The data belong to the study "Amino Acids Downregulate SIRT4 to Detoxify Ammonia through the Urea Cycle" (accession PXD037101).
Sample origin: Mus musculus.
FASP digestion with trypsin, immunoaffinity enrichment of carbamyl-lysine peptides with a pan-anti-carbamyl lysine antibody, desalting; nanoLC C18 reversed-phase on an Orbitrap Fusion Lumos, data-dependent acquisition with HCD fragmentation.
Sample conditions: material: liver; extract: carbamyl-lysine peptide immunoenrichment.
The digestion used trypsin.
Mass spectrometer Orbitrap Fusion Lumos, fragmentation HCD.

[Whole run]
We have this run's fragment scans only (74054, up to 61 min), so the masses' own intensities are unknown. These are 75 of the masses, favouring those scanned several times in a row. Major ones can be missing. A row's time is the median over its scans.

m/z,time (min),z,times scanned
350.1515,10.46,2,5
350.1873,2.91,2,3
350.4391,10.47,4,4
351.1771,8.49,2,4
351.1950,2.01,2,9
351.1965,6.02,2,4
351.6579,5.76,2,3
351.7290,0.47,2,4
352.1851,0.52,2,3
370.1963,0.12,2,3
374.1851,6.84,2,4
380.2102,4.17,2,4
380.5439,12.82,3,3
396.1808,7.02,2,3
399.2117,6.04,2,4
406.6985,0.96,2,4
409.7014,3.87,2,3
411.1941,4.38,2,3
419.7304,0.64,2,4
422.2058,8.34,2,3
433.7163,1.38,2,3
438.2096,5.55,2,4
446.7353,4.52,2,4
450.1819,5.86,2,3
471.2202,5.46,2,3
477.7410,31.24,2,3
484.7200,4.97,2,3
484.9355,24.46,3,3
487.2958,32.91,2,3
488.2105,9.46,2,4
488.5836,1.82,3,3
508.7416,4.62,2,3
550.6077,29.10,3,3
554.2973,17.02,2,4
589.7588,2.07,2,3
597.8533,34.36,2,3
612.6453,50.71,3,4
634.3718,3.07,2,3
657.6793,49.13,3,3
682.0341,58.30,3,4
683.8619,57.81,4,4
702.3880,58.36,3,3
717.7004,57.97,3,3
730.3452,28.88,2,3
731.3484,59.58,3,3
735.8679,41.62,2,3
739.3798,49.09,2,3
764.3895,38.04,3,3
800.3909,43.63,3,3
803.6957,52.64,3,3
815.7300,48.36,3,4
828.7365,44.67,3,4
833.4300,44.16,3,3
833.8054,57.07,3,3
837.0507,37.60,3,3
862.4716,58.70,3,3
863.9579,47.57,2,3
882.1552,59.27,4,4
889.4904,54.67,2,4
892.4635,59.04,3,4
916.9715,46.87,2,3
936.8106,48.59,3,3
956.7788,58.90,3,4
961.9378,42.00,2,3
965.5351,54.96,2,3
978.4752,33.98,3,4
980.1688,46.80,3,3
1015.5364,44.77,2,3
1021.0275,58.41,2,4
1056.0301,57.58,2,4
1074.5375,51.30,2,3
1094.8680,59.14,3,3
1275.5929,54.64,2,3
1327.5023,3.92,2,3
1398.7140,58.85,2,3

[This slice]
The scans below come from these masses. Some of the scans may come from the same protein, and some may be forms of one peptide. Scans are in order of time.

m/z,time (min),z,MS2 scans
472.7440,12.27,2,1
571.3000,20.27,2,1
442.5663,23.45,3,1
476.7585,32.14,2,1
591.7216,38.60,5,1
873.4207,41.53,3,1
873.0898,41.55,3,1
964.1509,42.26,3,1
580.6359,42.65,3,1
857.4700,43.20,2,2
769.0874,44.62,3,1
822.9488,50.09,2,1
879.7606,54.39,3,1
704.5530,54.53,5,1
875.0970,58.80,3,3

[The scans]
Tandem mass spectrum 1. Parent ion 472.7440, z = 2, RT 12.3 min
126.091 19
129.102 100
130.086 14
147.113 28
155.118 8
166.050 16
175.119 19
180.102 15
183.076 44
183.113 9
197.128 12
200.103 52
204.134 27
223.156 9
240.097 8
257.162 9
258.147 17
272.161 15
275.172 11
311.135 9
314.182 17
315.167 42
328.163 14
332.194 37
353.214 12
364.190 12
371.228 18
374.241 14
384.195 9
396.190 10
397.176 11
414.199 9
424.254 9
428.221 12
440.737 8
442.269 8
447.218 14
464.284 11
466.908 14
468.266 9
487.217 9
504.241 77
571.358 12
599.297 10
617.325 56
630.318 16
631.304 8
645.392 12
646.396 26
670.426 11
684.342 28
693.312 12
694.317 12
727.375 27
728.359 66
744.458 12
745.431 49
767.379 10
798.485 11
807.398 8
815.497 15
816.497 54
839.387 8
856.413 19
Marked peaks: 129.102 -> y1-H2O+; 130.086 -> y1-NH3+; 147.113 -> y1+; 183.076 -> b2-NH3+; 200.103 -> b2+; 204.134 -> y2+; 311.135 -> b3-NH3+; 314.182 -> y3-H2O+; 315.167 -> y3-NH3+; 328.163 -> b3+; 332.194 -> y3+; 364.190 -> y7-H2O++; 414.199 -> QLGD internal; 428.221 -> y8-H2O++; 447.218 -> y4+; 487.217 -> y5-NH3+; 504.241 -> y5+; 617.325 -> y6+; 727.375 -> y7-H2O+; 728.359 -> y7-NH3+; 856.413 -> y8-NH3+
Likeliest peptide: AQQLGDQGK
Assignment confidence: 0.99
Also possible: none

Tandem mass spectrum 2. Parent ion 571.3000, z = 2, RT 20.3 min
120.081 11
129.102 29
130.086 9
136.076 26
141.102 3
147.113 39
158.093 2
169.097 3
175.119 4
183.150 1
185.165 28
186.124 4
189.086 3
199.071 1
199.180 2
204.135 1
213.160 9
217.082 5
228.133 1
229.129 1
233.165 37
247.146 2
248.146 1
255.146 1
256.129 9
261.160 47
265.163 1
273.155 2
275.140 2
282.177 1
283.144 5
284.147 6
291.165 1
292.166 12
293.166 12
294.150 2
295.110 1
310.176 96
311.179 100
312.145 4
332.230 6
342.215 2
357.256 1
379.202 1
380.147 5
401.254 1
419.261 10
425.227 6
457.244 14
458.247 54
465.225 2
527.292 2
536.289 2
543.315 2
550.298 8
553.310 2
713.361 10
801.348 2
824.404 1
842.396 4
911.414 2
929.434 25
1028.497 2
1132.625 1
Marked peaks: 129.102 -> y1-H2O+; 130.086 -> y1-NH3+; 136.076 -> Imm-Y; 147.113 -> y1+; 185.165 -> a2+; 213.160 -> b2+; 282.177 -> b3-H2O+; 332.230 -> y2+; 401.254 -> y3-H2O+; 419.261 -> y3+; 465.225 -> y7++; 550.298 -> y4+; 713.361 -> y5+; 824.404 -> y6-H2O+; 842.396 -> y6+; 911.414 -> y7-H2O+; 929.434 -> y7+; 1028.497 -> y8+
Likeliest peptide: LVSEYMSK[Carbamidomethyl]K
Assignment confidence: 0.75
Also possible: none

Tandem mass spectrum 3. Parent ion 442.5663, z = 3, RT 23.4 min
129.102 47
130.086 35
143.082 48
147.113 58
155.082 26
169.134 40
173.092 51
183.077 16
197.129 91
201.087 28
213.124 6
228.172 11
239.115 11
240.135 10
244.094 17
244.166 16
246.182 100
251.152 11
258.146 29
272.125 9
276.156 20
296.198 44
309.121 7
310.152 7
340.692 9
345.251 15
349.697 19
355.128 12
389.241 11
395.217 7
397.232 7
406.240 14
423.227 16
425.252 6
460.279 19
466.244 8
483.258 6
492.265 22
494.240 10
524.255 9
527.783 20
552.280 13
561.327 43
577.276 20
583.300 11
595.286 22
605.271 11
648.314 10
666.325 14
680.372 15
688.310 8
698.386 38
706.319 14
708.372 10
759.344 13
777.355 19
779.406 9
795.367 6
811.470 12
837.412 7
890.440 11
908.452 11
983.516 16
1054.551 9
Marked peaks: 129.102 -> y1-H2O+; 130.086 -> y1-NH3+; 143.082 -> b2+; 147.113 -> y1+; 244.094 -> AGD internal; 258.146 -> y2-H2O+; 272.125 -> b3+; 276.156 -> y2+; 310.152 -> HTA internal; 340.692 -> y6-H2O++; 349.697 -> y6++; 389.241 -> y3+; 397.232 -> y7-H2O++; 406.240 -> y7++; 460.279 -> y4+; 483.258 -> y9-H2O++; 492.265 -> y9++; 527.783 -> y10++; 561.327 -> y5+; 583.300 -> y11-H2O++; 680.372 -> y6-H2O+; 698.386 -> y6+; 811.470 -> y7+; 983.516 -> y9+; 1054.551 -> y10+
Likeliest peptide: AAEAGDLHTALEK
Assignment confidence: 0.90
Also possible: none

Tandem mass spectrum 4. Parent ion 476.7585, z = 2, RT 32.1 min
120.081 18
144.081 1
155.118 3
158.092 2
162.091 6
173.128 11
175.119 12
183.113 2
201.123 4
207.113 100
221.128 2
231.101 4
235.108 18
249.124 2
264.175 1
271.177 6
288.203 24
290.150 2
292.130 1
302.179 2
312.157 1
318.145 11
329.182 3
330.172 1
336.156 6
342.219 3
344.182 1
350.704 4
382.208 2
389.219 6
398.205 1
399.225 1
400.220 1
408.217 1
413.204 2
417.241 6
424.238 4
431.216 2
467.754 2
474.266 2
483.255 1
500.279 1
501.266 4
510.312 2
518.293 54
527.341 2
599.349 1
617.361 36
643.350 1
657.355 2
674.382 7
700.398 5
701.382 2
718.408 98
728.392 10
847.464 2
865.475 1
Marked peaks: 120.081 -> Imm-F; 158.092 -> y1-NH3+; 173.128 -> TV-CO internal; 175.119 -> y1+; 183.113 -> TV-H2O internal; 201.123 -> TV internal; 207.113 -> a2+; 221.128 -> FT-CO internal; 235.108 -> b2+; 249.124 -> FT internal; 271.177 -> y2-NH3+; 288.203 -> y2+; 318.145 -> b3-H2O+; 336.156 -> b3+; 344.182 -> TEL internal; 350.704 -> y6-H2O++; 400.220 -> y3-NH3+; 417.241 -> y3+; 424.238 -> y7-H2O++; 431.216 -> TVTE internal; 467.754 -> prec-H2O++; 500.279 -> y4-H2O+; 501.266 -> y4-NH3+; 518.293 -> y4+; 599.349 -> y5-H2O+; 617.361 -> y5+; 700.398 -> y6-H2O+; 701.382 -> y6-NH3+; 718.408 -> y6+; 847.464 -> y7-H2O+; 865.475 -> y7+
Likeliest peptide: SFTVTELR
Assignment confidence: 0.99
Also possible: none

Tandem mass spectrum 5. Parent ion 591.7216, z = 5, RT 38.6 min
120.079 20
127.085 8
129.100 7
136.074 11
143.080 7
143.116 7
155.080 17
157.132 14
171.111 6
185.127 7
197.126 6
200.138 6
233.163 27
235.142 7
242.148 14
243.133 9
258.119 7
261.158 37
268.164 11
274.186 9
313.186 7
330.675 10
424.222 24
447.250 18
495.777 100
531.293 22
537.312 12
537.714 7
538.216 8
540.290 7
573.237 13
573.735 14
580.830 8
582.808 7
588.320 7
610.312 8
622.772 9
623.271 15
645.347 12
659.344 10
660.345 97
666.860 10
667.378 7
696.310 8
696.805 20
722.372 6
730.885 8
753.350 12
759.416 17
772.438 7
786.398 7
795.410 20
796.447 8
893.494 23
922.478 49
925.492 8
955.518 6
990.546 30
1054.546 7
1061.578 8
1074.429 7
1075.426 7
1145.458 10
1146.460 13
Marked peaks: 143.080 -> b2+; 242.148 -> b3+; 268.164 -> VAP internal; 274.186 -> y2+; 313.186 -> b4+; 447.250 -> y7++; 495.777 -> y8++; 531.293 -> y9++; 540.290 -> y4+; 580.830 -> y10++; 582.808 -> b12-NH3++; 588.320 -> prec-NH3^5; 645.347 -> y11++; 796.447 -> y6+; 893.494 -> y7+; 922.478 -> y16-NH3++; 990.546 -> y8+; 1061.578 -> y9+
Likeliest peptide: AAVAWEAGKPLSIEEIEVAPPK[Carbamidomethyl]AHEVR
Assignment confidence: 0.35
Also possible: none

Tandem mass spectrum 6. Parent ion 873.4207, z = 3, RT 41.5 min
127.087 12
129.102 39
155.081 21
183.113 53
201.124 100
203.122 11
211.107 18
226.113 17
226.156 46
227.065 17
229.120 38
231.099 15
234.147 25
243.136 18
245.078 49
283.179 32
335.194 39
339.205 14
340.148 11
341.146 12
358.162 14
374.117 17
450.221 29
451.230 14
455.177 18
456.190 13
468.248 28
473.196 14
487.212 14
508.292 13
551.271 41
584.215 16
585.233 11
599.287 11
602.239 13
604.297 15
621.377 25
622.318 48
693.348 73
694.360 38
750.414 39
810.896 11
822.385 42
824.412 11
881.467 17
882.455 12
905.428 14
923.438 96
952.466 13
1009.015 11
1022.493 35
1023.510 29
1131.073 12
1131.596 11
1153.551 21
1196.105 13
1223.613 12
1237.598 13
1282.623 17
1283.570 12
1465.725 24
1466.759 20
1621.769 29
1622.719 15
Marked peaks: 127.087 -> GP-CO internal; 129.102 -> y1-H2O+; 155.081 -> GP internal; 201.124 -> a2+; 211.107 -> b2-H2O+; 226.156 -> PK internal; 229.120 -> b2+; 231.099 -> TE internal; 234.147 -> y2+; 243.136 -> EL internal; 245.078 -> ED internal; 283.179 -> GPK internal; 335.194 -> y3+; 340.148 -> b3-H2O+; 358.162 -> b3+; 450.221 -> y4+; 455.177 -> b4-H2O+; 473.196 -> b4+; 551.271 -> y5+; 584.215 -> b5-H2O+; 602.239 -> b5+; 604.297 -> y6-H2O+; 622.318 -> y6+; 693.348 -> y7+; 822.385 -> y8+; 905.428 -> y9-H2O+; 923.438 -> y9+; 952.466 -> y18++; 1009.015 -> y19++; 1022.493 -> y10+; 1153.551 -> y11+; 1465.725 -> b13+; 1621.769 -> y15+
Likeliest peptide: EVEDELGPKPQ[Deamidated]LEMVTEAATDTSK
Assignment confidence: 0.75
Also possible: none

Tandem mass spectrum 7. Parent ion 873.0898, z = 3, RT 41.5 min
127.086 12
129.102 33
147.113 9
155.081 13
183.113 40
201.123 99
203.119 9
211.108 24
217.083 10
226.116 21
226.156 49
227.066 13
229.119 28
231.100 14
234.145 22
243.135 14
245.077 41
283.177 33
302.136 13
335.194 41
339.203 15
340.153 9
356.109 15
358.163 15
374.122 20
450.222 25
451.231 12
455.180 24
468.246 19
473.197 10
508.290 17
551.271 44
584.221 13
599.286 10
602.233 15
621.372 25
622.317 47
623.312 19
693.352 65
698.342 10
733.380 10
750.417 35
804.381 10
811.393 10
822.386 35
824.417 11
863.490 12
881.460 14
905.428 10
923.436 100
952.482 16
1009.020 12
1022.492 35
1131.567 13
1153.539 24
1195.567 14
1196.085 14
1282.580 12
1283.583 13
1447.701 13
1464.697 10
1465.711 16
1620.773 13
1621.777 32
Marked peaks: 127.086 -> GP-CO internal; 129.102 -> y1-H2O+; 147.113 -> y1+; 155.081 -> GP internal; 201.123 -> a2+; 211.108 -> b2-H2O+; 217.083 -> TD internal; 226.156 -> PK internal; 227.066 -> ED-H2O internal; 229.119 -> b2+; 231.100 -> TE internal; 234.145 -> y2+; 243.135 -> EL internal; 245.077 -> ED internal; 283.177 -> GPK internal; 302.136 -> TEA internal; 335.194 -> y3+; 339.203 -> PQL internal; 340.153 -> b3-H2O+; 356.109 -> EDE-H2O internal; 358.163 -> b3+; 374.122 -> EDE internal; 450.222 -> y4+; 455.180 -> b4-H2O+; 468.246 -> PQLE internal; 551.271 -> y5+; 584.221 -> b5-H2O+; 599.286 -> PQLEM internal; 602.233 -> b5+; 693.352 -> y7+; 698.342 -> y13++; 804.381 -> y8-H2O+; 822.386 -> y8+; 905.428 -> y9-H2O+; 923.436 -> y9+; 1022.492 -> y10+; 1153.539 -> y11+; 1282.580 -> y12+; 1283.583 -> y12+ isotope; 1447.701 -> b13-NH3+; 1620.773 -> y15+
Likeliest peptide: EVEDELGPKPQLEMVTEAATDTSK
Assignment confidence: 0.99
Also possible: none

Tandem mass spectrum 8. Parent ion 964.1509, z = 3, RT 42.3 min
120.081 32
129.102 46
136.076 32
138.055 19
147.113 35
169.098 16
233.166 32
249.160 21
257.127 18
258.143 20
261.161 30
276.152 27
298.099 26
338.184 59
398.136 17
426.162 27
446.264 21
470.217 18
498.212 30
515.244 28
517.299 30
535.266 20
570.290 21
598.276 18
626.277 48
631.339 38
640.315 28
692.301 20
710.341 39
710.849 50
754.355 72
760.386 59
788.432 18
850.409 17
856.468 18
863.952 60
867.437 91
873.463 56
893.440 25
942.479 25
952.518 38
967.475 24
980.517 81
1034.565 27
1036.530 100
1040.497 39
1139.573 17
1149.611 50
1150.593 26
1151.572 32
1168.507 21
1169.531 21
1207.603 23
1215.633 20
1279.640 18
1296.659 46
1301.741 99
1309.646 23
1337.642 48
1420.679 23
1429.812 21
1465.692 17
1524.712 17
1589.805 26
Marked peaks: 120.081 -> Imm-F; 129.102 -> y1-H2O+; 136.076 -> Imm-Y; 147.113 -> y1+; 517.299 -> y5+; 631.339 -> y6+; 754.355 -> b6+; 760.386 -> y7+; 850.409 -> b7-NH3+; 867.437 -> b7+; 873.463 -> y8+; 952.518 -> a8+; 980.517 -> b8+; 1036.530 -> y9+; 1149.611 -> y10+; 1151.572 -> b10+; 1279.640 -> y11-NH3+; 1296.659 -> y11+; 1309.646 -> a12+; 1337.642 -> b12+; 1465.692 -> b13+
Likeliest peptide: NPQREEIIGNGEQQFIYIENGDVVK at M+1
Assignment confidence: 0.98
Also possible: none

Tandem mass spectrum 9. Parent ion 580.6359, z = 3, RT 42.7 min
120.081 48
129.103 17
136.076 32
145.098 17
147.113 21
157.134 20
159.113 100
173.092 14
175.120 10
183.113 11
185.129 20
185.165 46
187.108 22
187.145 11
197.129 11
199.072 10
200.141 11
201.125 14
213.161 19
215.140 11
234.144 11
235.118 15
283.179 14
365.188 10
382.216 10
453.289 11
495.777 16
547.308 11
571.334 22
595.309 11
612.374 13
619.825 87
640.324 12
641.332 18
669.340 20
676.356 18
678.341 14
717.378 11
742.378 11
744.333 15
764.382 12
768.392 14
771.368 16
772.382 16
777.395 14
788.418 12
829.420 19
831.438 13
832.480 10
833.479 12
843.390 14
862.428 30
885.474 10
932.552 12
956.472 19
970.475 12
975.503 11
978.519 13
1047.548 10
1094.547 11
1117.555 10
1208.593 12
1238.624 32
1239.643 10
Marked peaks: 129.103 -> y1-H2O+; 136.076 -> Imm-Y; 147.113 -> y1+; 159.113 -> a2+; 187.108 -> b2+; 234.144 -> y2+; 365.188 -> y3+; 619.825 -> y10++; 744.333 -> y6+; 768.392 -> y13-H2O++; 777.395 -> y13++; 843.390 -> y7+; 956.472 -> y8+; 1238.624 -> y10+
Likeliest peptide: SVESVPK[Carbamidomethyl]LVSEYMSK
Assignment confidence: 0.75
Also possible: none

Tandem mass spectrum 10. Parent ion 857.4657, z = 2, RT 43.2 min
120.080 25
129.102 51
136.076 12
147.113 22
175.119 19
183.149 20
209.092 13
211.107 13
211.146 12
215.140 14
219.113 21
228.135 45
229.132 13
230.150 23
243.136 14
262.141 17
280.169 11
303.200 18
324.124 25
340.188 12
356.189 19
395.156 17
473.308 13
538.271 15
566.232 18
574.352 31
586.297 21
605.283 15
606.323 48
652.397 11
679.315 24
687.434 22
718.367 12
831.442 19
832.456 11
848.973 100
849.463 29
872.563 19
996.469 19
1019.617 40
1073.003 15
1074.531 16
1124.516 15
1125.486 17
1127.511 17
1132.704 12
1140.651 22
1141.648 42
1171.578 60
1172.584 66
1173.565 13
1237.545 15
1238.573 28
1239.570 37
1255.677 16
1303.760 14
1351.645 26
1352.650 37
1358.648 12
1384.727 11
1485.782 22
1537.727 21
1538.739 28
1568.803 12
Marked peaks: 129.102 -> y1-H2O+; 147.113 -> y1+; 230.150 -> b2+; 262.141 -> y2+; 303.200 -> a3+; 605.283 -> y5+; 718.367 -> y6+; 831.442 -> y7+; 1140.651 -> y10+
Likeliest peptide: TKTENPLVLIDEVDK
Assignment confidence: 0.90
Also possible: none

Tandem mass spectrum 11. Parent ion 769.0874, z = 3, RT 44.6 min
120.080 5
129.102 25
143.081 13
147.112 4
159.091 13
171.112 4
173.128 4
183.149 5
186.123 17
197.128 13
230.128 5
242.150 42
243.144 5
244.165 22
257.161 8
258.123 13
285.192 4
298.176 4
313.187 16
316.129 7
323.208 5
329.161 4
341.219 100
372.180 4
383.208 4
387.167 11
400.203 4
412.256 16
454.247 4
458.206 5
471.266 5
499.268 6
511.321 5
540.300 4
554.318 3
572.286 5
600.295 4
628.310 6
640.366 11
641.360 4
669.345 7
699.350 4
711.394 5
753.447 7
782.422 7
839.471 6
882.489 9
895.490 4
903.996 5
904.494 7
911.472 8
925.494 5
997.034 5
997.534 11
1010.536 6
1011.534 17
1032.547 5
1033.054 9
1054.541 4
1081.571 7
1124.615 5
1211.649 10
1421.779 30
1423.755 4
Marked peaks: 129.102 -> y1-H2O+; 143.081 -> b2+; 147.112 -> y1+; 159.091 -> Imm-W; 171.112 -> y3++; 186.123 -> GK internal; 230.128 -> AW-CO internal; 242.150 -> b3+; 244.165 -> y2+; 257.161 -> AGK internal; 258.123 -> AW internal; 285.192 -> a4+; 298.176 -> PLS internal; 313.187 -> b4+; 316.129 -> WE internal; 323.208 -> y3-H2O+; 341.219 -> y3+; 387.167 -> AWE internal; 412.256 -> y4+; 499.268 -> b5+; 511.321 -> y5+; 540.300 -> PLSIE internal; 628.310 -> b6+; 640.366 -> y6+; 669.345 -> PLSIEE internal; 699.350 -> b7+; 711.394 -> y13++; 753.447 -> y7+; 839.471 -> y16++; 882.489 -> y8+; 895.490 -> y17-NH3++; 903.996 -> y17++; 904.494 -> y17++ isotope; 997.034 -> y18++; 997.534 -> y18++ isotope; 1011.534 -> y9+; 1032.547 -> y19++; 1033.054 -> y19++ isotope; 1124.615 -> y10+; 1211.649 -> y11+; 1421.779 -> y13+; 1423.755 -> b14+
Likeliest peptide: AAVAWEAGKPLSIEEIEVAPPK
Assignment confidence: 0.99
Also possible: none

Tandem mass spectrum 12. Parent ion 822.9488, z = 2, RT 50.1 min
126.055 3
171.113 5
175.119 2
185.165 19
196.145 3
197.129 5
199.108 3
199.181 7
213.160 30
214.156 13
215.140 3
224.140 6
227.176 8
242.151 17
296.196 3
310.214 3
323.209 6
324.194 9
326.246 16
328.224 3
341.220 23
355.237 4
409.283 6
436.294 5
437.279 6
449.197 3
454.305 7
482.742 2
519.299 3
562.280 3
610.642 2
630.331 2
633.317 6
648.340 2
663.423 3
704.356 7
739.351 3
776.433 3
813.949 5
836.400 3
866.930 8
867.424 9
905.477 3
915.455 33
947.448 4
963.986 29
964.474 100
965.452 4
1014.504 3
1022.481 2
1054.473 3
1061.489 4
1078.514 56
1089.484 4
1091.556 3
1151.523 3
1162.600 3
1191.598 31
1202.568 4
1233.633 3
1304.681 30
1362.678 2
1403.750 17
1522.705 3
Marked peaks: 175.119 -> y1+; 199.181 -> LL-CO internal; 214.156 -> a2+; 224.140 -> b2-H2O+; 227.176 -> LL internal; 242.151 -> b2+; 323.209 -> b3-H2O+; 324.194 -> b3-NH3+; 341.220 -> b3+; 436.294 -> b4-H2O+; 437.279 -> b4-NH3+; 449.197 -> y3+; 454.305 -> b4+; 482.742 -> y8++; 562.280 -> y4+; 633.317 -> y5+; 663.423 -> b6-H2O+; 704.356 -> y6+; 813.949 -> prec-H2O++; 867.424 -> y7+; 947.448 -> y8-NH3+; 964.474 -> y8+; 1061.489 -> y9-NH3+; 1078.514 -> y9+; 1191.598 -> y10+; 1304.681 -> y11+; 1403.750 -> y12+
Likeliest peptide: QLVLLNPYAALC[Carbamidomethyl]NR
Assignment confidence: 0.99
Also possible: none
Likely interfering peptide: VILITPPPLC[Carbamidomethyl]EAAWEKEC[Carbamidomethyl]VLK [z=3] - 213.160 -> b2+; 326.246 -> b3+; 519.299 -> y4+; 648.340 -> y5+; 776.433 -> y6+; 905.477 -> y7+; 1091.556 -> y8+; 1162.600 -> y9+; 1233.633 -> y10+; 1362.678 -> y11+; 1522.705 -> y12+

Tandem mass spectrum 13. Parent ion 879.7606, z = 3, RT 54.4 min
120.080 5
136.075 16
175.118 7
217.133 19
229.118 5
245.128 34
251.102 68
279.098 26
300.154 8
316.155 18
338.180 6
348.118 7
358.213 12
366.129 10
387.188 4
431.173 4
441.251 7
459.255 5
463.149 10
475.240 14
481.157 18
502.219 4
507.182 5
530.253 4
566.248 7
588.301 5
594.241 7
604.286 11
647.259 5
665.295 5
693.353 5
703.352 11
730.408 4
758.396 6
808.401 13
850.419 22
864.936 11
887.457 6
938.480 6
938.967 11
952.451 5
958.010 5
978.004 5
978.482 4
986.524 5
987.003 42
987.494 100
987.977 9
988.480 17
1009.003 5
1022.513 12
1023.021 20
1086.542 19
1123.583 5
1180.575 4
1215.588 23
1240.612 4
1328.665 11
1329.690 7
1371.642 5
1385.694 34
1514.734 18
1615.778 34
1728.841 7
Marked peaks: 120.080 -> Imm-F; 136.075 -> Imm-Y; 175.118 -> y1+; 217.133 -> PF-CO internal; 229.118 -> DL internal; 245.128 -> PF internal; 251.102 -> a2+; 279.098 -> b2+; 300.154 -> DLA internal; 338.180 -> y2+; 348.118 -> b3-H2O+; 358.213 -> PFI internal; 366.129 -> b3+; 387.188 -> SDLA internal; 463.149 -> b4-H2O+; 475.240 -> y3+; 481.157 -> b4+; 566.248 -> a5+; 588.301 -> PFITE internal; 594.241 -> b5+; 604.286 -> y4+; 647.259 -> b6-H2O+; 693.353 -> y11++; 703.352 -> y5+; 808.401 -> y13++; 850.419 -> y6+; 864.936 -> y14++; 938.480 -> y15++; 978.004 -> y16-H2O++; 978.482 -> y16-NH3++; 987.003 -> y16++; 987.494 -> y7+; 1022.513 -> y17++; 1023.021 -> y17++ isotope; 1086.542 -> y8+; 1215.588 -> y9+; 1328.665 -> y10+; 1385.694 -> y11+; 1514.734 -> y12+; 1615.778 -> y13+; 1728.841 -> y14+
Likeliest peptide: DYSDLAPFITEGLEVHFVEHYR
Assignment confidence: 0.99
Also possible: none

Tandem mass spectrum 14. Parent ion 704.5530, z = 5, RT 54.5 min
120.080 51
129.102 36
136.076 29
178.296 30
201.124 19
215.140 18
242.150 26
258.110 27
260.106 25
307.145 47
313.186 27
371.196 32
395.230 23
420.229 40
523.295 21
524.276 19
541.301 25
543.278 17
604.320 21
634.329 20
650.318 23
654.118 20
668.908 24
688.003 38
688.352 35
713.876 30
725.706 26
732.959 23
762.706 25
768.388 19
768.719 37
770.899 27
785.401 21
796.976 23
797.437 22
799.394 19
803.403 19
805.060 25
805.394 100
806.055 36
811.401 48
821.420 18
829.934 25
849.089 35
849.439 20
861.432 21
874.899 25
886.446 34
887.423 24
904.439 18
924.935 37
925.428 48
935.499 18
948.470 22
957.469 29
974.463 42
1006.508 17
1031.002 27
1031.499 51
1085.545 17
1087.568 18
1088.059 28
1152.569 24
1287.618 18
Marked peaks: 120.080 -> Imm-F; 129.102 -> y1-H2O+; 307.145 -> y2+; 313.186 -> b3+; 371.196 -> IQE internal; 395.230 -> b4-NH3+; 420.229 -> y3+; 523.295 -> b5-H2O+; 524.276 -> b5-NH3+; 541.301 -> b5+; 543.278 -> y10++; 634.329 -> y5+; 768.388 -> y20+++; 768.719 -> y20+++ isotope; 803.403 -> b7+; 886.446 -> b8-H2O+; 887.423 -> b8-NH3+; 904.439 -> b8+; 924.935 -> y16++; 925.428 -> y16++ isotope; 948.470 -> y9+; 957.469 -> b9-H2O+; 974.463 -> y17++; 1031.002 -> y18++; 1031.499 -> y18++ isotope; 1085.545 -> y10+; 1287.618 -> y12+
Likeliest peptide: QALVEFDTAIQEILVTHWHSDHSGGIVDIC[Carbamidomethyl]K
Assignment confidence: 0.90
Also possible: none

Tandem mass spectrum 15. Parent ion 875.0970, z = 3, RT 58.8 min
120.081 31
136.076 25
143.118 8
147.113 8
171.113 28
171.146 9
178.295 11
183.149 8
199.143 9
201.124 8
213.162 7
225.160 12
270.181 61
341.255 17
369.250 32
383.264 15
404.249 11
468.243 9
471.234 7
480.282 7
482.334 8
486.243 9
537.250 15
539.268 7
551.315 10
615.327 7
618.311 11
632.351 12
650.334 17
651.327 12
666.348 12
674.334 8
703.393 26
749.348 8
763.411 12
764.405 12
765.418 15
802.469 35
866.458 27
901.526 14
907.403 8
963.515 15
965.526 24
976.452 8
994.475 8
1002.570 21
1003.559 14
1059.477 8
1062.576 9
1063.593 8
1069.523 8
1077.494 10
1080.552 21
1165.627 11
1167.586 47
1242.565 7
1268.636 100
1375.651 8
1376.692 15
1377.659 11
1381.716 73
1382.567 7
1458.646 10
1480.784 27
Marked peaks: 120.081 -> Imm-F; 136.076 -> Imm-Y; 147.113 -> y1+; 199.143 -> VV internal; 201.124 -> y2-NH3+; 404.249 -> y4+; 471.234 -> b4+; 615.327 -> y6-NH3+; 618.311 -> b5+; 632.351 -> y6+; 703.393 -> y7+; 749.348 -> b6+; 802.469 -> y8+; 901.526 -> y9+; 907.403 -> b8+; 976.452 -> b9-H2O+; 994.475 -> y19-H2O++; 1002.570 -> y10+; 1077.494 -> b10-H2O+; 1165.627 -> y11+; 1242.565 -> b11+; 1268.636 -> y23++; 1381.716 -> y13+; 1458.646 -> b13+
Likeliest peptide: SVFHFMGTSTFSEYTVVADISVAK
Assignment confidence: 0.99
Also possible: none
Likely interfering peptide: VAVVITSDVTVDASFVK [z=2] - 171.113 -> b2+; 270.181 -> b3+; 369.250 -> b4+; 480.282 -> y4+; 482.334 -> b5+; 551.315 -> y5+; 666.348 -> y6+; 765.418 -> y7+; 866.458 -> y8+; 965.526 -> y9+; 1080.552 -> y10+; 1167.586 -> y11+; 1480.784 -> y14+

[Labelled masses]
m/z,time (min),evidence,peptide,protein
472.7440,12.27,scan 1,AQQLGDQGK,Pgm2
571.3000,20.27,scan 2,LVSEYMSK[Carbamidomethyl]K (uncertain),"Adh5, if the peptide is right"
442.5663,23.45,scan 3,AAEAGDLHTALEK,Ttc36
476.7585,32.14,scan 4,SFTVTELR,Lactb2
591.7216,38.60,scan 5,AAVAWEAGKPLSIEEIEVAPPK[Carbamidomethyl]AHEVR (only a guess),"Adh5, if the peptide is right"
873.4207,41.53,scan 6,EVEDELGPKPQ[Deamidated]LEMVTEAATDTSK (uncertain),"Lonp1, if the peptide is right"
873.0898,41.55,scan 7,EVEDELGPKPQLEMVTEAATDTSK,Lonp1
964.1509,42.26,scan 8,NPQREEIIGNGEQQFIYIENGDVVK at M+1,Lactb2
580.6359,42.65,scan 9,SVESVPK[Carbamidomethyl]LVSEYMSK (uncertain),"Adh5, if the peptide is right"
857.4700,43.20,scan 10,TKTENPLVLIDEVDK,Lonp1
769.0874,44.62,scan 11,AAVAWEAGKPLSIEEIEVAPPK,Adh5
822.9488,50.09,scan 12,QLVLLNPYAALC[Carbamidomethyl]NR,Ttc36
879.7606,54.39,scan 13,DYSDLAPFITEGLEVHFVEHYR,Lonp1
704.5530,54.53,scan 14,QALVEFDTAIQEILVTHWHSDHSGGIVDIC[Carbamidomethyl]K,Lactb2
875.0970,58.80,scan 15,SVFHFMGTSTFSEYTVVADISVAK,Adh5

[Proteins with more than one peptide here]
- Scans 3 and 12: 2 peptides of Tetratricopeptide repeat protein 36 (Ttc36, Q8VBW8). These scans cover residues 58-70 and 157-170 of its 186 residues.
- Scans 4, 8 and 14: 3 peptides of Endoribonuclease LACTB2 (Lactb2, Q99KR3). These scans cover residues 61-91, 107-131 and 235-242 of its 288 residues.
- Scans 7, 10 and 13: 3 peptides of Lon protease homolog, mitochondrial (Lonp1, Q8CGK3). These scans cover residues 234-257, 569-583 and 908-929 of its 949 residues. Scan 6 may belong here too.
- Scans 11 and 15: 2 peptides of Alcohol dehydrogenase class-3 (Adh5, P28474). These scans cover residues 10-31 and 136-159 of its 374 residues. Scans 2, 5 and 9 may belong here too.